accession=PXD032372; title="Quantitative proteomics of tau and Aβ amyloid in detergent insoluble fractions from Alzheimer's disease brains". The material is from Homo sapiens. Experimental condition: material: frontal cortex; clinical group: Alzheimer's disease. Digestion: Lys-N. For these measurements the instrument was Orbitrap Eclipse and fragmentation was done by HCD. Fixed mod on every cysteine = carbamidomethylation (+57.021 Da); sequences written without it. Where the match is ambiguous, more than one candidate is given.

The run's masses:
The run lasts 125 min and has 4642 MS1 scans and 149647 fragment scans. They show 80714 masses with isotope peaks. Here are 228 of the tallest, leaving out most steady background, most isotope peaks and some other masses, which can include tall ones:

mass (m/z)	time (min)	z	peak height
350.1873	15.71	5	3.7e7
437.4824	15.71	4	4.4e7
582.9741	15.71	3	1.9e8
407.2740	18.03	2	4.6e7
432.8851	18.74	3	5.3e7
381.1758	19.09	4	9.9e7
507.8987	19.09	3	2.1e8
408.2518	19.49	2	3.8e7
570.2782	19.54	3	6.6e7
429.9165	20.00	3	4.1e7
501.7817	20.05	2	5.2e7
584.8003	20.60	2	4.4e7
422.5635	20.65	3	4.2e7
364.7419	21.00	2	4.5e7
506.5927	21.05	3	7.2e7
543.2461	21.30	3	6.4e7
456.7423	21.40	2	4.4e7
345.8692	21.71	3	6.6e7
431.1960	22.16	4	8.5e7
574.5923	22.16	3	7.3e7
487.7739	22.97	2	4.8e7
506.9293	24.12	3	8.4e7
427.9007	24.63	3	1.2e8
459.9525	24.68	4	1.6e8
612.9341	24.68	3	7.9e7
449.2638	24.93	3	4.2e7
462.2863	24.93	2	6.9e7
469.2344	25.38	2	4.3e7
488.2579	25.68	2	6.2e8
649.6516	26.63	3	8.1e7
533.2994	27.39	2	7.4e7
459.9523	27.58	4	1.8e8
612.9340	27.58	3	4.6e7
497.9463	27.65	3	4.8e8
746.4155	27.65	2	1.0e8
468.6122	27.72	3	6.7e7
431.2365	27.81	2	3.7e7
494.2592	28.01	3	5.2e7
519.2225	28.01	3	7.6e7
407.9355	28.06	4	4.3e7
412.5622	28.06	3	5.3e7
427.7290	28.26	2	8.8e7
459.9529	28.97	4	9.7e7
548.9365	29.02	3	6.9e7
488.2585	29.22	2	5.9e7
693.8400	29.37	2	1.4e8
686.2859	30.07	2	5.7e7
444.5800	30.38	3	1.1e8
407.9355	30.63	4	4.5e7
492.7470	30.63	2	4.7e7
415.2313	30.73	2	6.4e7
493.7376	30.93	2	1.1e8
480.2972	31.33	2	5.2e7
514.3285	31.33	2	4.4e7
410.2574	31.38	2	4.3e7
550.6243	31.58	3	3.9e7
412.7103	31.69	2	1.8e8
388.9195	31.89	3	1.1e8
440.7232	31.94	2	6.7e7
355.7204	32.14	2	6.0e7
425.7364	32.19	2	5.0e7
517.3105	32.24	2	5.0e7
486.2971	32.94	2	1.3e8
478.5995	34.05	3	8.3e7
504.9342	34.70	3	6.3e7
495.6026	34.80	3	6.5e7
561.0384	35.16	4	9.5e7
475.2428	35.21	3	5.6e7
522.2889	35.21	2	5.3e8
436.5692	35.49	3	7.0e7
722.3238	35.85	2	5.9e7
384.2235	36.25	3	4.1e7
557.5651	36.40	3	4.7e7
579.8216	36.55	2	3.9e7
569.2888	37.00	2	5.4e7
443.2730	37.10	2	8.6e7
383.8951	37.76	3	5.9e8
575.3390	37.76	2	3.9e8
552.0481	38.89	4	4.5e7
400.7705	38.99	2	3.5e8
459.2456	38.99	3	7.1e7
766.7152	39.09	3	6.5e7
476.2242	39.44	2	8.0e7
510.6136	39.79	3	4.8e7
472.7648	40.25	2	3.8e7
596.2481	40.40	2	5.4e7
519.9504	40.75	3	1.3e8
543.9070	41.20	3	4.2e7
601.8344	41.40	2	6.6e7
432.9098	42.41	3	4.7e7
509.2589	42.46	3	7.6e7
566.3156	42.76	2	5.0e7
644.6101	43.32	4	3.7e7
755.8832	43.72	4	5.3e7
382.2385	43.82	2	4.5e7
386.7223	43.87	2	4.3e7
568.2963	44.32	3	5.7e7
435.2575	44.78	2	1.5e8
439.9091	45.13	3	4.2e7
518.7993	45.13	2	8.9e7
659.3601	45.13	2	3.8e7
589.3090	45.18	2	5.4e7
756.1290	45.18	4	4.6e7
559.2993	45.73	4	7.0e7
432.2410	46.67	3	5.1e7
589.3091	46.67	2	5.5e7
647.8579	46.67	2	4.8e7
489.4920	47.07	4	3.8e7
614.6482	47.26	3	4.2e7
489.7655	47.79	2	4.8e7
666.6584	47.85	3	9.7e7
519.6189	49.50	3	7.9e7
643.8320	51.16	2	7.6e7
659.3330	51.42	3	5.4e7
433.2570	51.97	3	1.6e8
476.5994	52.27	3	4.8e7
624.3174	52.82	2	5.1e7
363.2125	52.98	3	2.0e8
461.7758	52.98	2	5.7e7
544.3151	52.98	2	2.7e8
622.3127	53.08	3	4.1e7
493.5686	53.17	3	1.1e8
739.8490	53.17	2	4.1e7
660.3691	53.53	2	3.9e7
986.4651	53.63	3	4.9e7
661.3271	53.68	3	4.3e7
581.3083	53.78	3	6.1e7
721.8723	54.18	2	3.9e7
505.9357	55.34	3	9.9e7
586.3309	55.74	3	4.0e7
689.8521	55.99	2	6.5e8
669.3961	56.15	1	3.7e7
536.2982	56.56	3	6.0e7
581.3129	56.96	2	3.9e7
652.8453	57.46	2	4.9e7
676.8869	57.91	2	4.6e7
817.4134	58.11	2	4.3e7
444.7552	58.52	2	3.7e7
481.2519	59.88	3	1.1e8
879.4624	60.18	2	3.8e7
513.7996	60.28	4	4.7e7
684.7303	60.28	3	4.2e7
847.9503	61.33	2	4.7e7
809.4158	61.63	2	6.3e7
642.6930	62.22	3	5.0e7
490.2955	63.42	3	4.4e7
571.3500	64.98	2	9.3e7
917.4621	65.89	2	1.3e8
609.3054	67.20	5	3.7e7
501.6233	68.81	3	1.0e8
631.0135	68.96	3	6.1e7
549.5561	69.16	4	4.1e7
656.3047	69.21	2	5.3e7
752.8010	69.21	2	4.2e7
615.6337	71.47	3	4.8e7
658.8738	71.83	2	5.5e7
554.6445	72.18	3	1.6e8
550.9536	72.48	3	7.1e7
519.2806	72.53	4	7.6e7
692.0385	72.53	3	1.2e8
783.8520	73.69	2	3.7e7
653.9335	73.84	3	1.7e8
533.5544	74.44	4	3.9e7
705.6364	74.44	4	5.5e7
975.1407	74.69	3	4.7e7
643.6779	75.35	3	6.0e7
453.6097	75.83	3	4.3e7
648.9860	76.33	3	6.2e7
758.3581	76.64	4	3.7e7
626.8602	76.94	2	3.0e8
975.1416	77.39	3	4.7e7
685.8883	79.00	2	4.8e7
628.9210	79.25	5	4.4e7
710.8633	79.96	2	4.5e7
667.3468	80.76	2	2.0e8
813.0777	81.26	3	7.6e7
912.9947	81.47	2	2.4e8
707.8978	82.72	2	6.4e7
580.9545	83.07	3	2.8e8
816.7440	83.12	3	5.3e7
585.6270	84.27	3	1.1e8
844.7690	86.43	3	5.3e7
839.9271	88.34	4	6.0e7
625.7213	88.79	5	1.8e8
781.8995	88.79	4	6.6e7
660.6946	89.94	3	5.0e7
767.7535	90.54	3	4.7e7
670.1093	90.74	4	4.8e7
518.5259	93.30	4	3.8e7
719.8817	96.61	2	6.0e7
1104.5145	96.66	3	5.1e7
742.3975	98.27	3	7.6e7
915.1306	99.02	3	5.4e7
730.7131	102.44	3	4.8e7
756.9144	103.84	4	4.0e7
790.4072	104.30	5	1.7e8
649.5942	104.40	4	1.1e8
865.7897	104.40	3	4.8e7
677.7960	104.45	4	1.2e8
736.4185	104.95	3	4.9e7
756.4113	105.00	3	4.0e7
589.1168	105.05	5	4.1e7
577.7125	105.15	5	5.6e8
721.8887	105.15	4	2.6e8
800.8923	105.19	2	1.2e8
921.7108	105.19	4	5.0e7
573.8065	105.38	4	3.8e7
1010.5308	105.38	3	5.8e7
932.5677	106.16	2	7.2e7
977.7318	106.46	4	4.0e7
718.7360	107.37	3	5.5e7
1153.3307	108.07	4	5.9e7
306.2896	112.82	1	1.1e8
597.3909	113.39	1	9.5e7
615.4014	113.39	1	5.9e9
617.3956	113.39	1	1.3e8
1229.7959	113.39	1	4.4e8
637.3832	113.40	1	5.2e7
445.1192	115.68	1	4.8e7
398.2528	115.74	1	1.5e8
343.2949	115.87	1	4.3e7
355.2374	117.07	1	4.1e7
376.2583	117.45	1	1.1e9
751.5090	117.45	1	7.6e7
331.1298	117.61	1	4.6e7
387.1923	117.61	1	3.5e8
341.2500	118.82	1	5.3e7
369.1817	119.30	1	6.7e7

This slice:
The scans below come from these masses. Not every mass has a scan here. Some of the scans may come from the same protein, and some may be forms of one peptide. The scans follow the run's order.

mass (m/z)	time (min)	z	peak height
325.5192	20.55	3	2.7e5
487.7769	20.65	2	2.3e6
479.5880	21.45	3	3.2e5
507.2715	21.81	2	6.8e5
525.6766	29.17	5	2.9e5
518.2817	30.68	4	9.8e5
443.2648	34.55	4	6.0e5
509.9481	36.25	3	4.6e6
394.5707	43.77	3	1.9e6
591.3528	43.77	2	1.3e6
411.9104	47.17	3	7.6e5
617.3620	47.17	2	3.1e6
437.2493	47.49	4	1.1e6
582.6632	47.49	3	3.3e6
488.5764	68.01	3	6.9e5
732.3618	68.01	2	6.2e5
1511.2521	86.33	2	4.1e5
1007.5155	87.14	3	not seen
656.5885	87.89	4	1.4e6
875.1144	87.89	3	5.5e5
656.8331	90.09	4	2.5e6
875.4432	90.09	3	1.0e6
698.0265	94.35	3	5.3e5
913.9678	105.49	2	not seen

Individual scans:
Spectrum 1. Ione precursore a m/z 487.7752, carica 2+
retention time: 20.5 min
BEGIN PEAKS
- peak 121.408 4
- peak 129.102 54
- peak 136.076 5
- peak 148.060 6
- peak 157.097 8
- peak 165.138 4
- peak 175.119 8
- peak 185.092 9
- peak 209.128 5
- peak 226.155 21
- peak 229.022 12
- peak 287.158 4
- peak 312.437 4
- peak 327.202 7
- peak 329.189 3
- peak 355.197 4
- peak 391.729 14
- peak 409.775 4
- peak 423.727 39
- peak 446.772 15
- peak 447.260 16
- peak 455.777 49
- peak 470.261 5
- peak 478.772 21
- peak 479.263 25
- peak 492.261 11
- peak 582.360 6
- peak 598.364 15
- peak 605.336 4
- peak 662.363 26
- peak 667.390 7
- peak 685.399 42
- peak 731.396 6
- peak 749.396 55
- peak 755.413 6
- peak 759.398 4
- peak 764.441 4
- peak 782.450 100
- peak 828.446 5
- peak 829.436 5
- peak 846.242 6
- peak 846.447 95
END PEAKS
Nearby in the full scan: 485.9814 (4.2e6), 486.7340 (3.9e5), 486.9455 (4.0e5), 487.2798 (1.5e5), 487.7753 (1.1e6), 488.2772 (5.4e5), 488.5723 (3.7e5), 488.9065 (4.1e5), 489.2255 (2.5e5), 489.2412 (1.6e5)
Peaks accounted for:
* 175.119 = y1 +R
* 492.261 = y4 +VM[+15.9949]A
* 605.336 = y5 +L
* 662.363 = y6 +G
* 749.396 = y7 +S
* 846.447 = y8 +P
* 423.727 = y8++
* 226.155 = b2 +KP
* 582.360 = b6
* 598.364 = y6-CH4SO
* 685.399 = y7-CH4SO
* 782.450 = y8-CH4SO
* 828.446 = y8-H2O
* 391.729 = y8-CH4SO++
* 209.128 = b2-NH3
* 455.777 = prec-CH4SO++
* 478.772 = prec-H2O++
* 479.263 = prec-NH3++
* 157.097 = PS-CO internal
* 185.092 = PS internal
* 355.197 = PSGL internal
Assignment: KPSGLVM[+15.9949]AR, 99%

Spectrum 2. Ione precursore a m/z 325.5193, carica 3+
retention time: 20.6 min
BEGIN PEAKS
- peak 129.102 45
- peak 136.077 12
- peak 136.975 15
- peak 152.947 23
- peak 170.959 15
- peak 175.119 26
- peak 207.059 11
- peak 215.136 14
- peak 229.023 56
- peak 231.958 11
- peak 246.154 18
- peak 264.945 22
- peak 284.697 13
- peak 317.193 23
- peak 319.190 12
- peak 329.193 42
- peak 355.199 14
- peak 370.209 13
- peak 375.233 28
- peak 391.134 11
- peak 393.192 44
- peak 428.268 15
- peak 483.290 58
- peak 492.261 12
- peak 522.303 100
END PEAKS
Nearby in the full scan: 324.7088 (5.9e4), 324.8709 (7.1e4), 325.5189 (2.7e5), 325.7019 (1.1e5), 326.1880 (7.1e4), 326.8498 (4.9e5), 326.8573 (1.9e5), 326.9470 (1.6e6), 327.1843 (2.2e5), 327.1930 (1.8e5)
Peaks accounted for:
* 175.119 = y1 +R
* 246.154 = y2 +A
* 393.192 = y3 +M[+15.9949]
* 492.261 = y4 +V
* 370.209 = b4
* 483.290 = b5 +L
* 329.193 = y3-CH4SO
* 355.199 = PSGL internal
Assignment: KPSGLVM[+15.9949]AR, 99%

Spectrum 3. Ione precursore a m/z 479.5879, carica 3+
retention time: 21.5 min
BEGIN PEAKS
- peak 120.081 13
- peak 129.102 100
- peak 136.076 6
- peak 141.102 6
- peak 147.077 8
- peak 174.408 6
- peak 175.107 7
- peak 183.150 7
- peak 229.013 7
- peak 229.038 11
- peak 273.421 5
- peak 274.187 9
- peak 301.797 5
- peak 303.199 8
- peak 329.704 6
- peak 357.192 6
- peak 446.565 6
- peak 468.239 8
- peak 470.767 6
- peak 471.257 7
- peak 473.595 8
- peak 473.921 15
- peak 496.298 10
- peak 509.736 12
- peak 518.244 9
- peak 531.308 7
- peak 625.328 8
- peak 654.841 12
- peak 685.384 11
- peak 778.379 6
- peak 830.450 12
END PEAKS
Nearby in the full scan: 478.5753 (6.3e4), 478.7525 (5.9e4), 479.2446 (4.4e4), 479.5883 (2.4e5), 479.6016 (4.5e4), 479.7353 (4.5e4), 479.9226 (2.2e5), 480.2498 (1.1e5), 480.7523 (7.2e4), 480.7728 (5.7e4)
Peaks accounted for:
* 175.107 = y2 +GV
* 303.199 = y3 +K
* 531.308 = y5 +EV
* 778.379 = b7
* 518.244 = b9++ +QE
* 509.736 = b9-NH3++
* 136.076 = imm. Y
Assignment: KYRDGASQEVKGV, 99%

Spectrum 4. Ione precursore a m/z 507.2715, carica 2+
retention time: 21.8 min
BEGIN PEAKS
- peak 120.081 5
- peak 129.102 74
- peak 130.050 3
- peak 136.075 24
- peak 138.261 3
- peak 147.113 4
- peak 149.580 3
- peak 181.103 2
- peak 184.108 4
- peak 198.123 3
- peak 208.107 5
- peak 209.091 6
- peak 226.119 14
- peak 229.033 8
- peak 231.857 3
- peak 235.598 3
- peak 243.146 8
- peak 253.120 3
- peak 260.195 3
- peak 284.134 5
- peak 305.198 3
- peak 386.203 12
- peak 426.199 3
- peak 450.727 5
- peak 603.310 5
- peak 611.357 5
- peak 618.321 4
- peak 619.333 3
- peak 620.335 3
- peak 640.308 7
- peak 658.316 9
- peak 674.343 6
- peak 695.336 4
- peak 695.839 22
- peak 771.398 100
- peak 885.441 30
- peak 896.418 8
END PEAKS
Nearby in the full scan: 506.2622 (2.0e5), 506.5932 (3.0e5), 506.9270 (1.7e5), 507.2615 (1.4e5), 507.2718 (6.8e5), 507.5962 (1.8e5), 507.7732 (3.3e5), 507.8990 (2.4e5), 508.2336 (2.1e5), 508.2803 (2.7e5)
Peaks accounted for:
* 603.310 = y5
* 674.343 = y6 +A
* 771.398 = y7 +P
* 386.203 = y7++
* 885.441 = y8 +N
* 243.146 = b2 +KN
* 226.119 = b2-NH3
* 640.308 = PAERAD internal
Assignment: KNPAERADL, 95%

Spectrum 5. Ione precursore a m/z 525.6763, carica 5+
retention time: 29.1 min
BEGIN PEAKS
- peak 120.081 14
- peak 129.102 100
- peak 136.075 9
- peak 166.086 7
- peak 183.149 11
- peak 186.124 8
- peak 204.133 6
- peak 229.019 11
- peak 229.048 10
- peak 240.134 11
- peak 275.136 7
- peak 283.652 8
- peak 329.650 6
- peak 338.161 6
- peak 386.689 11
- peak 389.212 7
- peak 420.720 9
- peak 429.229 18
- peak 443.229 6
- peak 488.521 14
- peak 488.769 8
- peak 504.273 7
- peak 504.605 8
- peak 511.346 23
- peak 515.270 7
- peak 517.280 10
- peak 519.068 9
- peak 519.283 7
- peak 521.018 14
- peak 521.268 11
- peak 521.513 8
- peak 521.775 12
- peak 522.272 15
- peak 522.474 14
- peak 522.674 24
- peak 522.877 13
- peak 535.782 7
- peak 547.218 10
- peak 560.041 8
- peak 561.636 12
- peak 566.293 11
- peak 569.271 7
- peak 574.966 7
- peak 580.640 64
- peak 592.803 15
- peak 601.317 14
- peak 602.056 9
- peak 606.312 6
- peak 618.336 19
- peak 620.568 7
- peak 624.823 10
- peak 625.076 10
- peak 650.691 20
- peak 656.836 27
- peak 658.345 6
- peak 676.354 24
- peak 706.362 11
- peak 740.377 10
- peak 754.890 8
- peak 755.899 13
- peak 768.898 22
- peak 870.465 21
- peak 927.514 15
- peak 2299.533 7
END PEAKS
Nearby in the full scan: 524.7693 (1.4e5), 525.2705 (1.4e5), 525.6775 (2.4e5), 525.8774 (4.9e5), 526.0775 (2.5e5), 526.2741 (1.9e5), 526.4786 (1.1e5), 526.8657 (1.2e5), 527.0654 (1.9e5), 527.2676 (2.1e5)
Peaks accounted for:
* 204.133 = y2 +KG
* 389.212 = y4 +QG
* 755.899 = y15++
* 504.273 = y15+++
* 561.636 = y17+++ +TA
* 870.465 = y18++ +G
* 580.640 = y18+++
* 618.336 = y19+++ +L
* 650.691 = y20+++ +P
* 338.161 = b5++
* 386.689 = b6++ +P
* 443.229 = b7++ +L
* 522.272 = b9++ +GT
* 606.312 = b11++ +AP
* 186.124 = y2-H2O
* 240.134 = b2-H2O
* 329.650 = b5-NH3++
* 547.218 = EEKC internal
* 504.605 = y15+++ iso1
Assignment: KEEKCPLGTAPALRGTRAPSDQGKG, 90%

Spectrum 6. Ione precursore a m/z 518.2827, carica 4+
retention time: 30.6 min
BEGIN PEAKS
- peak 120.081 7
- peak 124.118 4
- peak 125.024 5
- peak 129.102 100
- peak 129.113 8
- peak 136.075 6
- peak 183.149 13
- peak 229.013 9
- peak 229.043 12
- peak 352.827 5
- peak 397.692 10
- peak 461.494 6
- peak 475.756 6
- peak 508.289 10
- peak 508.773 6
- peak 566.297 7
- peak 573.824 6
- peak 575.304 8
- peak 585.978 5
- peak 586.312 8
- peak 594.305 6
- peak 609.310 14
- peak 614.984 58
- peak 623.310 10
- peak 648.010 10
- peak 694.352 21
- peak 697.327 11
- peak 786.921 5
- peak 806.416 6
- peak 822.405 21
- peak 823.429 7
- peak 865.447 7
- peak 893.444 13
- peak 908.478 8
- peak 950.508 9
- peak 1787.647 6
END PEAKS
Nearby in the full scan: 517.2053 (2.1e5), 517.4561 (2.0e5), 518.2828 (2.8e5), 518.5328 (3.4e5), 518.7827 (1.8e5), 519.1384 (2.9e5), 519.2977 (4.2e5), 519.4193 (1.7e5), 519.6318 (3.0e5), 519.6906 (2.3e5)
Peaks accounted for:
* 508.289 = y4
* 623.310 = y5 +D
* 694.352 = y6 +A
* 822.405 = y7 +Q
* 950.508 = y8 +K
* 475.756 = y8++
* 573.824 = y10++ +PV
* 614.984 = y16+++
* 461.494 = y16++++
* 648.010 = y17+++ +V
* 697.327 = PERGQE internal
* 120.081 = imm. F
* 129.113 = imm. R
Assignment: KVPERGQEPVKQADFVRS, 90%

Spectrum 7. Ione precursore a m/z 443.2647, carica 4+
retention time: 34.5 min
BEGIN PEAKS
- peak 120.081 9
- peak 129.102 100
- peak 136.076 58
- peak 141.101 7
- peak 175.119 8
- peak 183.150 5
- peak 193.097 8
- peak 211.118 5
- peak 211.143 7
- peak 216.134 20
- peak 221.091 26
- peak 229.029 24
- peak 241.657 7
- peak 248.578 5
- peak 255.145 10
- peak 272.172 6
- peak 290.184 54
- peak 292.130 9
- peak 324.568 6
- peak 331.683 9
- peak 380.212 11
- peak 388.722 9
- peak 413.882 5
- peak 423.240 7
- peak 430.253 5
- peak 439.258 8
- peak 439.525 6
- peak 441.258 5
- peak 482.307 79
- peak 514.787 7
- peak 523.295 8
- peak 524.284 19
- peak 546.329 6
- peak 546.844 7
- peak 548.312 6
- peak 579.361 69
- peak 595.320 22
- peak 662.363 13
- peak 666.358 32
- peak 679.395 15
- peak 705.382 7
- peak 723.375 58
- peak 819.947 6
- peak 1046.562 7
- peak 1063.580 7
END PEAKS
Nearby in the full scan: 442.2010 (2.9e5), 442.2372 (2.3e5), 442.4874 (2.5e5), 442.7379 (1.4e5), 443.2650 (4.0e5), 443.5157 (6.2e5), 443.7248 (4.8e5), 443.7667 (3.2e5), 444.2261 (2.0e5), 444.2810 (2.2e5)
Peaks accounted for:
* 175.119 = y1 +R
* 272.172 = y2 +P
* 482.307 = y4 +PL
* 241.657 = y4++
* 579.361 = y5 +P
* 290.184 = y5++
* 441.258 = y8++ +SSK
* 546.329 = y10++ +PL
* 679.395 = b6
* 388.722 = b7++ +P
* 1063.580 = b10 +LSS
* 430.253 = b12+++ +KP
* 255.145 = y2-NH3
* 662.363 = b6-NH3
* 331.683 = b6-NH3++
* 380.212 = b7-NH3++
* 1046.562 = b10-NH3
* 523.295 = b10-H2O++
* 183.150 = PL-CO internal
* 211.143 = PL internal
* 216.134 = SK internal
Assignment: KARPPEPLSSKPPLPR, 99%

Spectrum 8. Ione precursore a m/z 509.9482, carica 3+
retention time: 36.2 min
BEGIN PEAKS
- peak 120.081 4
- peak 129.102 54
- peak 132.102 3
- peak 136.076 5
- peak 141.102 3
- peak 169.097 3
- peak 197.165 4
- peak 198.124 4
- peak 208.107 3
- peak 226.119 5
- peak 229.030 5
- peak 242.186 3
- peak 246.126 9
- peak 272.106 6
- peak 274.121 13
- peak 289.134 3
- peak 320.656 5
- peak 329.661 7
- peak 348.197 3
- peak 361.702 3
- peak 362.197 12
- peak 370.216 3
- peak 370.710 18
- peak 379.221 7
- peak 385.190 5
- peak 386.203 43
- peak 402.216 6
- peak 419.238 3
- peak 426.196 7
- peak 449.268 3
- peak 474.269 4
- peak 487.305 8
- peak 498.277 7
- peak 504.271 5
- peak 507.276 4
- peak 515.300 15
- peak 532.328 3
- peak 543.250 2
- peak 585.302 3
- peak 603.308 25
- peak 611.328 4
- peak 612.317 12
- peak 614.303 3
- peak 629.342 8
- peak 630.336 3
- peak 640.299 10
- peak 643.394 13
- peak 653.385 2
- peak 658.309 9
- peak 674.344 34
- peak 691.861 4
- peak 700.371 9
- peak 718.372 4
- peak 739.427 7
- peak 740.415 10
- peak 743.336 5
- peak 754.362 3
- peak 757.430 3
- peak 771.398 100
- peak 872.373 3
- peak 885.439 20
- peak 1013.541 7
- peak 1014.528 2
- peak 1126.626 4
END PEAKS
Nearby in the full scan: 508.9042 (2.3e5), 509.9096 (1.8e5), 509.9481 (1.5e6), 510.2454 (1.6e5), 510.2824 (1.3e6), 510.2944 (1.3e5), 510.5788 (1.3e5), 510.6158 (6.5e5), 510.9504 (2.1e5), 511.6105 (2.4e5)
Compared with scan 4, this peptide measures about 514.29 Da heavier. The peaks in common include that scan's y5, y6, y7, y7++ and y8. Moved by the same mass: scan 4's b2 to 757.430 (b6 here).
Peaks accounted for:
* 132.102 = y1 +L
* 474.269 = y4 +RAD
* 603.308 = y5 +E
* 674.344 = y6 +A
* 771.398 = y7 +P
* 386.203 = y7++
* 885.439 = y8 +N
* 1013.541 = y9 +K
* 507.276 = y9++
* 1126.626 = y10 +I
* 700.371 = y12++ +CL
* 289.134 = b2 +KC
* 402.216 = b3 +L
* 515.300 = b4 +I
* 643.394 = b5 +K
* 757.430 = b6 +N
* 379.221 = b6++
* 585.302 = y5-H2O
* 754.362 = y7-NH3
* 691.861 = y12-NH3++
* 272.106 = b2-NH3
* 385.190 = b3-NH3
* 498.277 = b4-NH3
* 739.427 = b6-H2O
* 740.415 = b6-NH3
* 370.216 = b6-H2O++
* 370.710 = b6-NH3++
* 419.238 = b7-NH3++
* 487.305 = a4
* 504.271 = prec-NH3+++
* 141.102 = PA-CO internal
* 169.097 = PA internal
* 242.186 = IK internal
* 246.126 = CL-CO internal
* 274.121 = CL internal
* 640.299 = PAERAD internal
Assignment: KCLIKNPAERADL, 99%

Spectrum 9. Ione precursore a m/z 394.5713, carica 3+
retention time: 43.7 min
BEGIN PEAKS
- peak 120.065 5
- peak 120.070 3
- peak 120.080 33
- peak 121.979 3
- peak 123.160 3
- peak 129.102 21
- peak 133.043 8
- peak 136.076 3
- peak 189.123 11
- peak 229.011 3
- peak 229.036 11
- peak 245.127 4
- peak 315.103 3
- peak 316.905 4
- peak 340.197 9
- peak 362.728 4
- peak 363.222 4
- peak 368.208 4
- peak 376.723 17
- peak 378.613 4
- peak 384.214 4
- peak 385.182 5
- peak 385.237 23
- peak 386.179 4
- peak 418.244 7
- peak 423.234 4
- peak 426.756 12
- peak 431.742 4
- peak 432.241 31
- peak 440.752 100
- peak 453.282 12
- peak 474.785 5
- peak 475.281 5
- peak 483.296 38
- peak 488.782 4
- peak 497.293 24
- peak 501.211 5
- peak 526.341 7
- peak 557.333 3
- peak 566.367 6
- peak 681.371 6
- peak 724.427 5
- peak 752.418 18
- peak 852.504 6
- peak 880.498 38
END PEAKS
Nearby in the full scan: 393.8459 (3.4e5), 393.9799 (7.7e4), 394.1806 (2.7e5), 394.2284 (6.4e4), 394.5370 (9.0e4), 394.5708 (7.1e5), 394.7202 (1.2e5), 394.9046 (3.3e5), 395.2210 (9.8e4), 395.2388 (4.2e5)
Peaks accounted for:
* 189.123 = y2 +LG
* 526.341 = b5
* 376.723 = b7++ +PE
* 880.498 = b8 +Q
* 440.752 = b8++
* 497.293 = b9++ +I
* 752.418 = y7-NH3
* 120.080 = b3-H2O++
* 368.208 = b7-NH3++
* 431.742 = b8-H2O++
* 432.241 = b8-NH3++
* 488.782 = b9-NH3++
* 852.504 = a8
Assignment: KAGRIPEQILG, 90%

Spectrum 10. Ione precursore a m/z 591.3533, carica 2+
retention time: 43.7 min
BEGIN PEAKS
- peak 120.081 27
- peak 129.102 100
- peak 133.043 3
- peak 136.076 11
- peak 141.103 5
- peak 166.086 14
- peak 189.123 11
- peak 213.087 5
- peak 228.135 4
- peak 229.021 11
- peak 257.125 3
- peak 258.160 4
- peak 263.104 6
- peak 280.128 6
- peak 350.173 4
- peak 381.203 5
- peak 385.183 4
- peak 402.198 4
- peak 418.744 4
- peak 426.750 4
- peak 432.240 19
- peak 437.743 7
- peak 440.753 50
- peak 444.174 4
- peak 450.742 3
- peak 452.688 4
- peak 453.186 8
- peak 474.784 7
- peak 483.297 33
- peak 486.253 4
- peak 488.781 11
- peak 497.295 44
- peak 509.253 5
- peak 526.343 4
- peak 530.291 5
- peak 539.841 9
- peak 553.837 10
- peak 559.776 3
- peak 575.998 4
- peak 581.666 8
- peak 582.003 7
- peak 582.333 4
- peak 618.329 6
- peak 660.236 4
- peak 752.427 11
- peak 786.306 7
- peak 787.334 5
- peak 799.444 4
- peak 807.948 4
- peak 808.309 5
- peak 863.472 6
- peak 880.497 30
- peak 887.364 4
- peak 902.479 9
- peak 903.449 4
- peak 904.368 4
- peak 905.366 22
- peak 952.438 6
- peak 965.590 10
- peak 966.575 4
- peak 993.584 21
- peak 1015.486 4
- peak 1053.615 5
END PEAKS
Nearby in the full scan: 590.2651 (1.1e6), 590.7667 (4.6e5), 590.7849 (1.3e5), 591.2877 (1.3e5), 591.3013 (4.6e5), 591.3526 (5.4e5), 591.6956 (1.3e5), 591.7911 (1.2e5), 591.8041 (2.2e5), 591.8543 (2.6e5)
The same neutral mass as scan 9, in a different charge state and at about the same time. The peaks in common include that scan's b5, b8, b8++, b9++ and y2.
Peaks accounted for:
* 189.123 = y2 +LG
* 526.343 = b5
* 880.497 = b8 +PEQ
* 440.753 = b8++
* 993.584 = b9 +I
* 497.295 = b9++
* 553.837 = b10++ +L
* 863.472 = b8-NH3
* 432.240 = b8-NH3++
* 488.781 = b9-NH3++
* 965.590 = a9
Assignment: KAGRIPEQILG, 99%

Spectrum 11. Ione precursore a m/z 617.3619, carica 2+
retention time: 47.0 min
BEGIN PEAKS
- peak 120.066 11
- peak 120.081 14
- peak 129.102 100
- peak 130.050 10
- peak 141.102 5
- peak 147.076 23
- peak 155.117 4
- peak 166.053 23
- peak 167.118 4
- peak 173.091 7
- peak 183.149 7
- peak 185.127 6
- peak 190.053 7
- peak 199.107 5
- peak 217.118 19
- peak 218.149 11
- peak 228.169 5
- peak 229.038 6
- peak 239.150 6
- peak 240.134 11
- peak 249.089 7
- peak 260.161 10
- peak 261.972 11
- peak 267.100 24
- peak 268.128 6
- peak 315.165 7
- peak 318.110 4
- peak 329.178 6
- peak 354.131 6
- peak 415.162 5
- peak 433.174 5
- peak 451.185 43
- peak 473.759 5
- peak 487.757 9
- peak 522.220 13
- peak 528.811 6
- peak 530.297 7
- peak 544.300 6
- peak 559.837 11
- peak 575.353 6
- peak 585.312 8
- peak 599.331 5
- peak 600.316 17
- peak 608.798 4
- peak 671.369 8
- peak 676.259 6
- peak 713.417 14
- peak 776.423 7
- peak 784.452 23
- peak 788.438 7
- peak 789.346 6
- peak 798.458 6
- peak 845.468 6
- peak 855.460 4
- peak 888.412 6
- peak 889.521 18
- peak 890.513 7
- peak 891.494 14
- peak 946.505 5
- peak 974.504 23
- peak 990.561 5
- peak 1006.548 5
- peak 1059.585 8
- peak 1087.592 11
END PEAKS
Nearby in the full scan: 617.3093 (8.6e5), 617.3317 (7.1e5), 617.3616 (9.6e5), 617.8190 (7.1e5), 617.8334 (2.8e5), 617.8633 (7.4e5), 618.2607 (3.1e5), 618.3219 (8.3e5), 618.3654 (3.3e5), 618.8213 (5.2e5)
Peaks accounted for:
* 217.118 = y2 +TP
* 1006.548 = y9
* 228.169 = b2 +KV
* 575.353 = b5 +FTV
* 776.423 = b7 +SN
* 889.521 = b8 +I
* 559.837 = b10++ +KT
* 199.107 = y2-H2O
* 120.081 = imm. F
Assignment: KVFTVSNIKTP, 90%

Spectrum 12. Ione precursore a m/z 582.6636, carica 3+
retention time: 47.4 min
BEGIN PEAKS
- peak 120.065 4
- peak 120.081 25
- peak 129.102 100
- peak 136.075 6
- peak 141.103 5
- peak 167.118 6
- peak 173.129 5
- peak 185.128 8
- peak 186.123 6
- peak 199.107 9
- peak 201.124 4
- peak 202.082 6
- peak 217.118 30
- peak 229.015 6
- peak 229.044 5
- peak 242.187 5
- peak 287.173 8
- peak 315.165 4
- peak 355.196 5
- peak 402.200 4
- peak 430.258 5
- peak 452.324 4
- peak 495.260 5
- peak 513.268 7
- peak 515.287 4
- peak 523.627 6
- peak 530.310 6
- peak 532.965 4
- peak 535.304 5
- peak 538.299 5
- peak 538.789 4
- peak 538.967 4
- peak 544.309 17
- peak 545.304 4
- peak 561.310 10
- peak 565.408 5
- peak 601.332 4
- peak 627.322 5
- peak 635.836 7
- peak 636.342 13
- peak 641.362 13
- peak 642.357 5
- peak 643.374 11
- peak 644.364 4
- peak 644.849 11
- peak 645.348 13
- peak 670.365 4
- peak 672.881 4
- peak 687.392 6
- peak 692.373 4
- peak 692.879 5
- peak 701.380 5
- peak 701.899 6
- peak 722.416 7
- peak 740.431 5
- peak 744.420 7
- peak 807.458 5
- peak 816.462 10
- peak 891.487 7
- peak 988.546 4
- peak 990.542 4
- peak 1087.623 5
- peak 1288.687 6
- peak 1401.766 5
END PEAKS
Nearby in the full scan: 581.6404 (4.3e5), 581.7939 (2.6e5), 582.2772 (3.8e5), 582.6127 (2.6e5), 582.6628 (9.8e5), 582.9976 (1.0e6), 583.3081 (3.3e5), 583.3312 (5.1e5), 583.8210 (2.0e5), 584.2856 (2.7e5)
Against scan 11, the neutral mass is about 512.26 Da heavier. Recurring here: scan 11's y2. Shifted by that mass: that scan's b2 to 740.431 (b7 here), b5 to 1087.623 (b10 here), b7 to 1288.687 (b12 here), b8 to 1401.766 (b13 here).
Peaks accounted for:
* 217.118 = y2 +TP
* 186.123 = b2 +KG
* 287.173 = b3 +T
* 513.268 = b5 +PE
* 641.362 = b6 +K
* 740.431 = b7 +V
* 988.546 = b9 +FT
* 1087.623 = b10 +V
* 544.309 = b10++
* 1288.687 = b12 +SN
* 644.849 = b12++
* 1401.766 = b13 +I
* 701.380 = b13++
* 199.107 = y2-H2O
* 672.881 = y12-H2O++
* 495.260 = b5-H2O
* 722.416 = b7-H2O
* 535.304 = b10-H2O++
* 635.836 = b12-H2O++
* 636.342 = b12-NH3++
* 692.879 = b13-NH3++
* 807.458 = b15-NH3++
* 173.129 = TV-CO internal
* 201.124 = TV internal
* 202.082 = SN internal
* 242.187 = IK internal
* 315.165 = SNI internal
* 355.196 = PEK internal
* 402.200 = TVSN internal
* 601.332 = PEKVF internal
* 120.081 = imm. F
* 645.348 = b12++ iso1
Assignment: KGTPEKVFTVSNIKTP, 99%

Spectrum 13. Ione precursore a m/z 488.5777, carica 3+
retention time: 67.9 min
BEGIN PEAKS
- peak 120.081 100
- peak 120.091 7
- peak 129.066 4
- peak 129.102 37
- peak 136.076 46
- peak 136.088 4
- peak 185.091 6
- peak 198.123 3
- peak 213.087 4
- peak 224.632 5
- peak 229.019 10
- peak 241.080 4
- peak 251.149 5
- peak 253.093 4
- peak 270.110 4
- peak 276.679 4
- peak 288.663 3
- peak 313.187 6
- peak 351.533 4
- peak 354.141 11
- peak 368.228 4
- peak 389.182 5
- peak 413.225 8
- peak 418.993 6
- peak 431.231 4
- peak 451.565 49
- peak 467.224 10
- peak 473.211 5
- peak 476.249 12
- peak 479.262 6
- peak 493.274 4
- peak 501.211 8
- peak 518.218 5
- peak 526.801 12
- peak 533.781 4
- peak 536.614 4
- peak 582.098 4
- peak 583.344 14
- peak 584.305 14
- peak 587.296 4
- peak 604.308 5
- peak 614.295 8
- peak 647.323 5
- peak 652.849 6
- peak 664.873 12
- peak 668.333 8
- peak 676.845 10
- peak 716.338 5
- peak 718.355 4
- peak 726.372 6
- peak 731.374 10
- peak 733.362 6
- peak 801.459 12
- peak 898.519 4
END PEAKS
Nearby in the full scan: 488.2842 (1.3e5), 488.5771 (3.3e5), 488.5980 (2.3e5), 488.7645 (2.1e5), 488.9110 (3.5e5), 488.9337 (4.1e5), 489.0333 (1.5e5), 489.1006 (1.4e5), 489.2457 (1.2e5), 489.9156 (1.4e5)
Peaks accounted for:
* 368.228 = y3 +HLV
* 584.305 = y5 +TD
* 731.374 = y6 +F
* 313.187 = b3 +KSP
* 476.249 = b4 +Y
* 604.308 = b5 +Q
* 733.362 = b6 +E
* 198.123 = b2-H2O
* 354.141 = TDH internal
* 389.182 = PYQ internal
* 467.224 = TDHL internal
* 501.211 = FTDH internal
* 120.081 = imm. F
* 136.076 = imm. Y
Assignment: KSPYQEFTDHLV, 99%

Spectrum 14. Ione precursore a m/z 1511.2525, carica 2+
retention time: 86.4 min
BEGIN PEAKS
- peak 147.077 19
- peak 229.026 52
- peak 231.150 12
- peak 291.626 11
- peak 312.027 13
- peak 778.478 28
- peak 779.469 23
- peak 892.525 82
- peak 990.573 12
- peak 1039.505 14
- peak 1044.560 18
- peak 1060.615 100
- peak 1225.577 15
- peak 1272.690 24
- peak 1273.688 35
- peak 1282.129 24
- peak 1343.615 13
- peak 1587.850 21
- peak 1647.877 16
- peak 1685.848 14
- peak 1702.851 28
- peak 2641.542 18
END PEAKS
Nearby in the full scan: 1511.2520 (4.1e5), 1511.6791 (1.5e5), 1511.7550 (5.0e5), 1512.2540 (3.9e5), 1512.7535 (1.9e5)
Peaks accounted for:
* 147.077 = y1 +Q
* 778.478 = b7
* 892.525 = b8 +N
* 1060.615 = b10 +PA
* 1272.690 = b12 +PD
* 1273.688 = b12 iso1
Assignment: KPTPIQLNPAPDGSAVN[+0.9840]GTSSAETNLEALQ, 45% or KPTPIQLNPAPDGSAVNGTSSAETN[+0.9840]LEALQ, 10%

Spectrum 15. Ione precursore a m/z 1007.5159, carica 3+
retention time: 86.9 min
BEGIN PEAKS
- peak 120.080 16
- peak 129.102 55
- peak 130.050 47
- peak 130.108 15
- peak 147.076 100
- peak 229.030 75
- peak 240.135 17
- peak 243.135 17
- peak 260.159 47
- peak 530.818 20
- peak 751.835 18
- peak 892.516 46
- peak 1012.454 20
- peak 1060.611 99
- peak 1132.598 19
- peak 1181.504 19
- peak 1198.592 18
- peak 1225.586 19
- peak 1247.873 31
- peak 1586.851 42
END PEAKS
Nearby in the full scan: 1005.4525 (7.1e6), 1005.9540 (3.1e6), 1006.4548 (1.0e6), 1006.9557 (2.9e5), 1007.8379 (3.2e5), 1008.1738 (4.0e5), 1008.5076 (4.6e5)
Peaks accounted for:
* 147.076 = y1 +Q
* 260.159 = y2 +L
* 892.516 = b8
* 1060.611 = b10 +PA
* 1586.851 = b16
* 130.050 = y1-NH3
* 243.135 = y2-NH3
Assignment: KPTPIQLNPAPDGSAVNGTSSAETNLEALQ, 60%

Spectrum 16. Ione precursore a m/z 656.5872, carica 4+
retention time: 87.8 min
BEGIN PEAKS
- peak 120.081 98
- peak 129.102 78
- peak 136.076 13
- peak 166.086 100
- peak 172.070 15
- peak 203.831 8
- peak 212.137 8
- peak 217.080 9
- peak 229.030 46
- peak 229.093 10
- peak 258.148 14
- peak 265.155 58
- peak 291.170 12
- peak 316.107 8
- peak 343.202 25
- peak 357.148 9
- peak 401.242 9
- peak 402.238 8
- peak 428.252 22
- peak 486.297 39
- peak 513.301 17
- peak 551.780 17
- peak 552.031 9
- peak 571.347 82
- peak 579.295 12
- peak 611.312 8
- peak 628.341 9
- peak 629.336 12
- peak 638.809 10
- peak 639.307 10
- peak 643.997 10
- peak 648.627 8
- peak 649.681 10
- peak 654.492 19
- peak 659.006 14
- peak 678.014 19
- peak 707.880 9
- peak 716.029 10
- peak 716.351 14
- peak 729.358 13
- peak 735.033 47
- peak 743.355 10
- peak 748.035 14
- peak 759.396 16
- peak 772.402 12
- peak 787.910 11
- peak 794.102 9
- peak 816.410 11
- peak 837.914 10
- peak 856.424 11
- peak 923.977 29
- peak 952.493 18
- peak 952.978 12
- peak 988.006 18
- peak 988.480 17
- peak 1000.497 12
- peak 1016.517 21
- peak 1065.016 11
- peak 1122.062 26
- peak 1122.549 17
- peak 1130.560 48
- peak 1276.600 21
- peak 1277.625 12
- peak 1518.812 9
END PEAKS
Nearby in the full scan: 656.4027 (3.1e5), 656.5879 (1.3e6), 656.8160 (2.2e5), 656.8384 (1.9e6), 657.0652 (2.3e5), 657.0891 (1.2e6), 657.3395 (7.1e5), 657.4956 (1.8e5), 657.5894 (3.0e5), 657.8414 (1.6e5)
Peaks accounted for:
* 166.086 = y1 +F
* 265.155 = y2 +V
* 1000.497 = b9
* 1276.600 = b11 +FE
* 638.809 = b11++
* 759.396 = b13++ +KI
* 923.977 = b16++ +SEL
* 952.493 = b17++ +G
* 988.006 = b18++ +A
* 659.006 = b18+++
* 1016.517 = b19++ +G
* 678.014 = b19+++
* 716.029 = b20+++ +N
* 735.033 = b21+++ +G
* 1130.560 = b22++ +G
* 1065.016 = b20-NH3++
* 172.070 = GN internal
* 217.080 = SE internal
* 229.093 = GNG internal
* 428.252 = GELK internal
* 120.081 = imm. F
* 639.307 = b11++ iso1
Assignment: KVGELKDDDFEKISELGAGNGGVVF, 99%

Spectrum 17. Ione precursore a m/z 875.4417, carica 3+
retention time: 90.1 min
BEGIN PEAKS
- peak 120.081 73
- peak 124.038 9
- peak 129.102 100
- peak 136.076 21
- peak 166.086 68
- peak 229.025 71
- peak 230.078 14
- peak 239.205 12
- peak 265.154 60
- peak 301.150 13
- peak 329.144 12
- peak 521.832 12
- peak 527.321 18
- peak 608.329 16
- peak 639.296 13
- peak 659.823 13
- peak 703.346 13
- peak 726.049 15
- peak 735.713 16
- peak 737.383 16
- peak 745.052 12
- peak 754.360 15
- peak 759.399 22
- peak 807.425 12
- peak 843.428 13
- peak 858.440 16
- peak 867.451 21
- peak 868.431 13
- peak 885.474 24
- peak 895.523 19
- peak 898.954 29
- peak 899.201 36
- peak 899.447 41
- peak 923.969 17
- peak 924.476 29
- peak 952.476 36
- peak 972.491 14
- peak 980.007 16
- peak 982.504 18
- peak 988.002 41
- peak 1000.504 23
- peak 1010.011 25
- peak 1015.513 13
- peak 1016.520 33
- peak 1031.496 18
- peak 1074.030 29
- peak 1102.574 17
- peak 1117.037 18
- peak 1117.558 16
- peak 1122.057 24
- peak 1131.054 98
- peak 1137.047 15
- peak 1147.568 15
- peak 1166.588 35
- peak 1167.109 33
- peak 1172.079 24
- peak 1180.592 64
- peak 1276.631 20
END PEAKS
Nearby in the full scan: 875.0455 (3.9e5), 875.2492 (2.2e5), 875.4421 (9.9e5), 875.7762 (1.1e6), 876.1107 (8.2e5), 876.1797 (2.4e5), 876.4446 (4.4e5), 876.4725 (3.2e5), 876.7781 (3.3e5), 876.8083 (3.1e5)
Relative to scan 16, this peptide measures about 0.98 Da heavier. The peaks in common include scan 16's b9, b13++, b16++, b17++, b18++, b19++, y1 and y2. Shifted by that mass, divided by the ion's charge: that scan's b22++ to 1131.054.
Peaks accounted for:
* 166.086 = y1 +F
* 265.154 = y2 +V
* 527.321 = b5
* 885.474 = b8 +KDD
* 1000.504 = b9 +D
* 1147.568 = b10 +F
* 1276.631 = b11 +E
* 759.399 = b13++ +KI
* 923.969 = b16++ +SEL
* 952.476 = b17++ +G
* 988.002 = b18++ +A
* 1016.520 = b19++ +G
* 1074.030 = b20++ +N[+0.9840]
* 1131.054 = b22++ +GG
* 1180.592 = b23++ +V
* 867.451 = b8-H2O
* 868.431 = b8-NH3
* 982.504 = b9-H2O
* 858.440 = b15-H2O++
* 1122.057 = b22-H2O++
* 1172.079 = b23-NH3++
* 230.078 = GN[+0.9840]G internal
* 329.144 = N[+0.9840]GGV internal
* 120.081 = imm. F
* 924.476 = b16++ iso1
Assignment: KVGELKDDDFEKISELGAGN[+0.9840]GGVVF, 98%

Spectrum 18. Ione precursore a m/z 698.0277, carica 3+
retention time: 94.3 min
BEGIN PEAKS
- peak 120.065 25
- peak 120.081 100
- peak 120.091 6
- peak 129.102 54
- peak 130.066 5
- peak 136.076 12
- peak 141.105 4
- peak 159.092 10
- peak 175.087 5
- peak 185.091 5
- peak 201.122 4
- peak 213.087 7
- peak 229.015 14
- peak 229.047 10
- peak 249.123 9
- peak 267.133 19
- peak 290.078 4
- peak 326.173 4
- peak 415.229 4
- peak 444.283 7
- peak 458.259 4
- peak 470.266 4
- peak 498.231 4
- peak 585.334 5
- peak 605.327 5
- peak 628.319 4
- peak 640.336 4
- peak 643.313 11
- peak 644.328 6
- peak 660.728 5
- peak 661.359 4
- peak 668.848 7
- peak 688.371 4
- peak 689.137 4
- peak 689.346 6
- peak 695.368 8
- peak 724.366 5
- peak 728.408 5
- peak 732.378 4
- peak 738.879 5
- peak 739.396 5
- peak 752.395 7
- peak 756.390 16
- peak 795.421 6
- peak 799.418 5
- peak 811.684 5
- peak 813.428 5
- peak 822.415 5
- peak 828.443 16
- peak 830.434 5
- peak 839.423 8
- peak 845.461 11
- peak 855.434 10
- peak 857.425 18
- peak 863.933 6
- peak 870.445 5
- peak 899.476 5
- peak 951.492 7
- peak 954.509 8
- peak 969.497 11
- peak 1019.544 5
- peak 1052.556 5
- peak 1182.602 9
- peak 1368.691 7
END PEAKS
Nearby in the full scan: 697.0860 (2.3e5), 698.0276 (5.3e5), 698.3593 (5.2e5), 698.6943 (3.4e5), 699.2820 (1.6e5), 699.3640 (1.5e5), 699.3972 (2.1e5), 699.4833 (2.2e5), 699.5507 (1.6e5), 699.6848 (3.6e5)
Peaks accounted for:
* 120.065 = y1 +T
* 267.133 = y2 +F
* 668.848 = y11++
* 643.313 = b5
* 756.390 = b6 +L
* 857.425 = b7 +T
* 954.509 = b8 +P
* 1182.602 = b10 +DL
* 1368.691 = b11 +W
* 813.428 = b13++ +KE
* 863.933 = b14++ +T
* 249.123 = y2-H2O
* 839.423 = b7-H2O
* 855.434 = b14-NH3++
* 185.091 = PD-CO internal
* 201.122 = TV internal
* 213.087 = PD internal
* 326.173 = PDL internal
* 458.259 = KETV internal
* 120.081 = imm. F
* 136.076 = imm. Y
* 159.092 = imm. W
Assignment: KTYSYLTPDLWKETVFT, 99%

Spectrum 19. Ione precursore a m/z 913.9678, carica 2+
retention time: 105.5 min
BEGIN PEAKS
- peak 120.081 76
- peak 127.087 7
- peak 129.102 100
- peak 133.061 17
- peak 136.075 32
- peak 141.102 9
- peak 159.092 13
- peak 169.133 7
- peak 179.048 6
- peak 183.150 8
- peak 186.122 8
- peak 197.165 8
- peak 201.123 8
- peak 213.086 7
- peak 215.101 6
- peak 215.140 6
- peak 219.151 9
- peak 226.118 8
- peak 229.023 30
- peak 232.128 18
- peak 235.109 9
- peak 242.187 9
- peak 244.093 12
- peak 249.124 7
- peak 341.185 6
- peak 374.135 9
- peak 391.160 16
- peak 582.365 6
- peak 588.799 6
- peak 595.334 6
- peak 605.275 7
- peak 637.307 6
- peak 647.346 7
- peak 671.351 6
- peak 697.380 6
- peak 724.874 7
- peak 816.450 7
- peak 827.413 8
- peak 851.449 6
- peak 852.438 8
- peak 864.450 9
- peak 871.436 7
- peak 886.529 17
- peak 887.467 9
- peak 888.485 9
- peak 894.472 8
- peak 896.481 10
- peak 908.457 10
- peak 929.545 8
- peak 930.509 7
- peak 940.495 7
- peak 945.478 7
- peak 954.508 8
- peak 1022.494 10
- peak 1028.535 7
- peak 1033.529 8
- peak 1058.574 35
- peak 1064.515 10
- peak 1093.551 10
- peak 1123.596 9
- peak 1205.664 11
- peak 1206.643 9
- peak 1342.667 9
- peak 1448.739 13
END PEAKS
Peaks accounted for:
* 133.061 = y1 +N
* 232.128 = y2 +V
* 242.187 = b2 +KL
* 582.365 = b6
* 816.450 = b8 +FS
* 929.545 = b9 +L
* 1058.574 = b10 +E
* 1205.664 = b11 +F
* 1448.739 = b13 +QD
* 724.874 = b13++
* 215.101 = y2-NH3
* 391.160 = FQD internal
* 120.081 = imm. F
Assignment: KLPSGVFSLEFQDFVN, 99%

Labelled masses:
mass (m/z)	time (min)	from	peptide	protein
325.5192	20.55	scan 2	KPSGLVM[+15.9949]AR	MAP2K1
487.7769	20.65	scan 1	KPSGLVM[+15.9949]AR	MAP2K1
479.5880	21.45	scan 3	KYRDGASQEVKGV	CRACDL
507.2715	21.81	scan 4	KNPAERADL	MAP2K1 (or a close relative)
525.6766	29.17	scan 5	KEEKCPLGTAPALRGTRAPSDQGKG	CRACDL
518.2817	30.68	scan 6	KVPERGQEPVKQADFVRS	CRACDL
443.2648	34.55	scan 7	KARPPEPLSSKPPLPR	CRACDL
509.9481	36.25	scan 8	KCLIKNPAERADL	MAP2K1 (or a close relative)
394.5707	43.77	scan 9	KAGRIPEQILG	MAP2K1
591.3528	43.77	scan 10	KAGRIPEQILG	MAP2K1
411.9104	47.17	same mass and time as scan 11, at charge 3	KVFTVSNIKTP	SV2B
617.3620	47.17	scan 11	KVFTVSNIKTP	SV2B
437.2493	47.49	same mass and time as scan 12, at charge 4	KGTPEKVFTVSNIKTP	SV2B
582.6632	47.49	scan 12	KGTPEKVFTVSNIKTP	SV2B
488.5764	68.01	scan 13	KSPYQEFTDHLV	RPS2
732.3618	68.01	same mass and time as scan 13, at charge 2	KSPYQEFTDHLV	RPS2
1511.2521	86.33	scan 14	KPTPIQLNPAPDGSAVN[+0.9840]GTSSAETNLEALQ (only a guess)	MAP2K1, if the peptide is right
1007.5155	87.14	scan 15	KPTPIQLNPAPDGSAVNGTSSAETNLEALQ (uncertain)	MAP2K1, if the peptide is right
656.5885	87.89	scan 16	KVGELKDDDFEKISELGAGNGGVVF	MAP2K1
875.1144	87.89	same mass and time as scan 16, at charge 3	KVGELKDDDFEKISELGAGNGGVVF	MAP2K1
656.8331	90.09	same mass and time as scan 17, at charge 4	KVGELKDDDFEKISELGAGN[+0.9840]GGVVF	MAP2K1
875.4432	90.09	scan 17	KVGELKDDDFEKISELGAGN[+0.9840]GGVVF	MAP2K1
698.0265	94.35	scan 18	KTYSYLTPDLWKETVFT	RPS2
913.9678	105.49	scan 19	KLPSGVFSLEFQDFVN	MAP2K1

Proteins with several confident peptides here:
- Scans 1, 2, 4, 8, 9, 10, 16, 17 and 19: 6 peptides of Dual specificity mitogen-activated protein kinase kinase 1 (MAP2K1, Q02750). These scans cover residues 59-83, 88-96, 157-167 and 324-352 of its 393 residues. 2 of the peptides could also come from a close relative. Scans 14 and 15 may belong here too.
- Scans 3, 5, 6 and 7: 4 peptides of CRACD-like protein (CRACDL, Q6NV74). These scans cover residues 694-706, 724-764 and 862-879 of its 962 residues.
- Scans 11 and 12: 2 peptides of Synaptic vesicle glycoprotein 2B (SV2B, Q7L1I2). These scans cover residues 328-343 of its 683 residues.
- Scans 13 and 18: 2 peptides of Small ribosomal subunit protein uS5 (RPS2, P15880). These scans cover residues 246-274 of its 293 residues.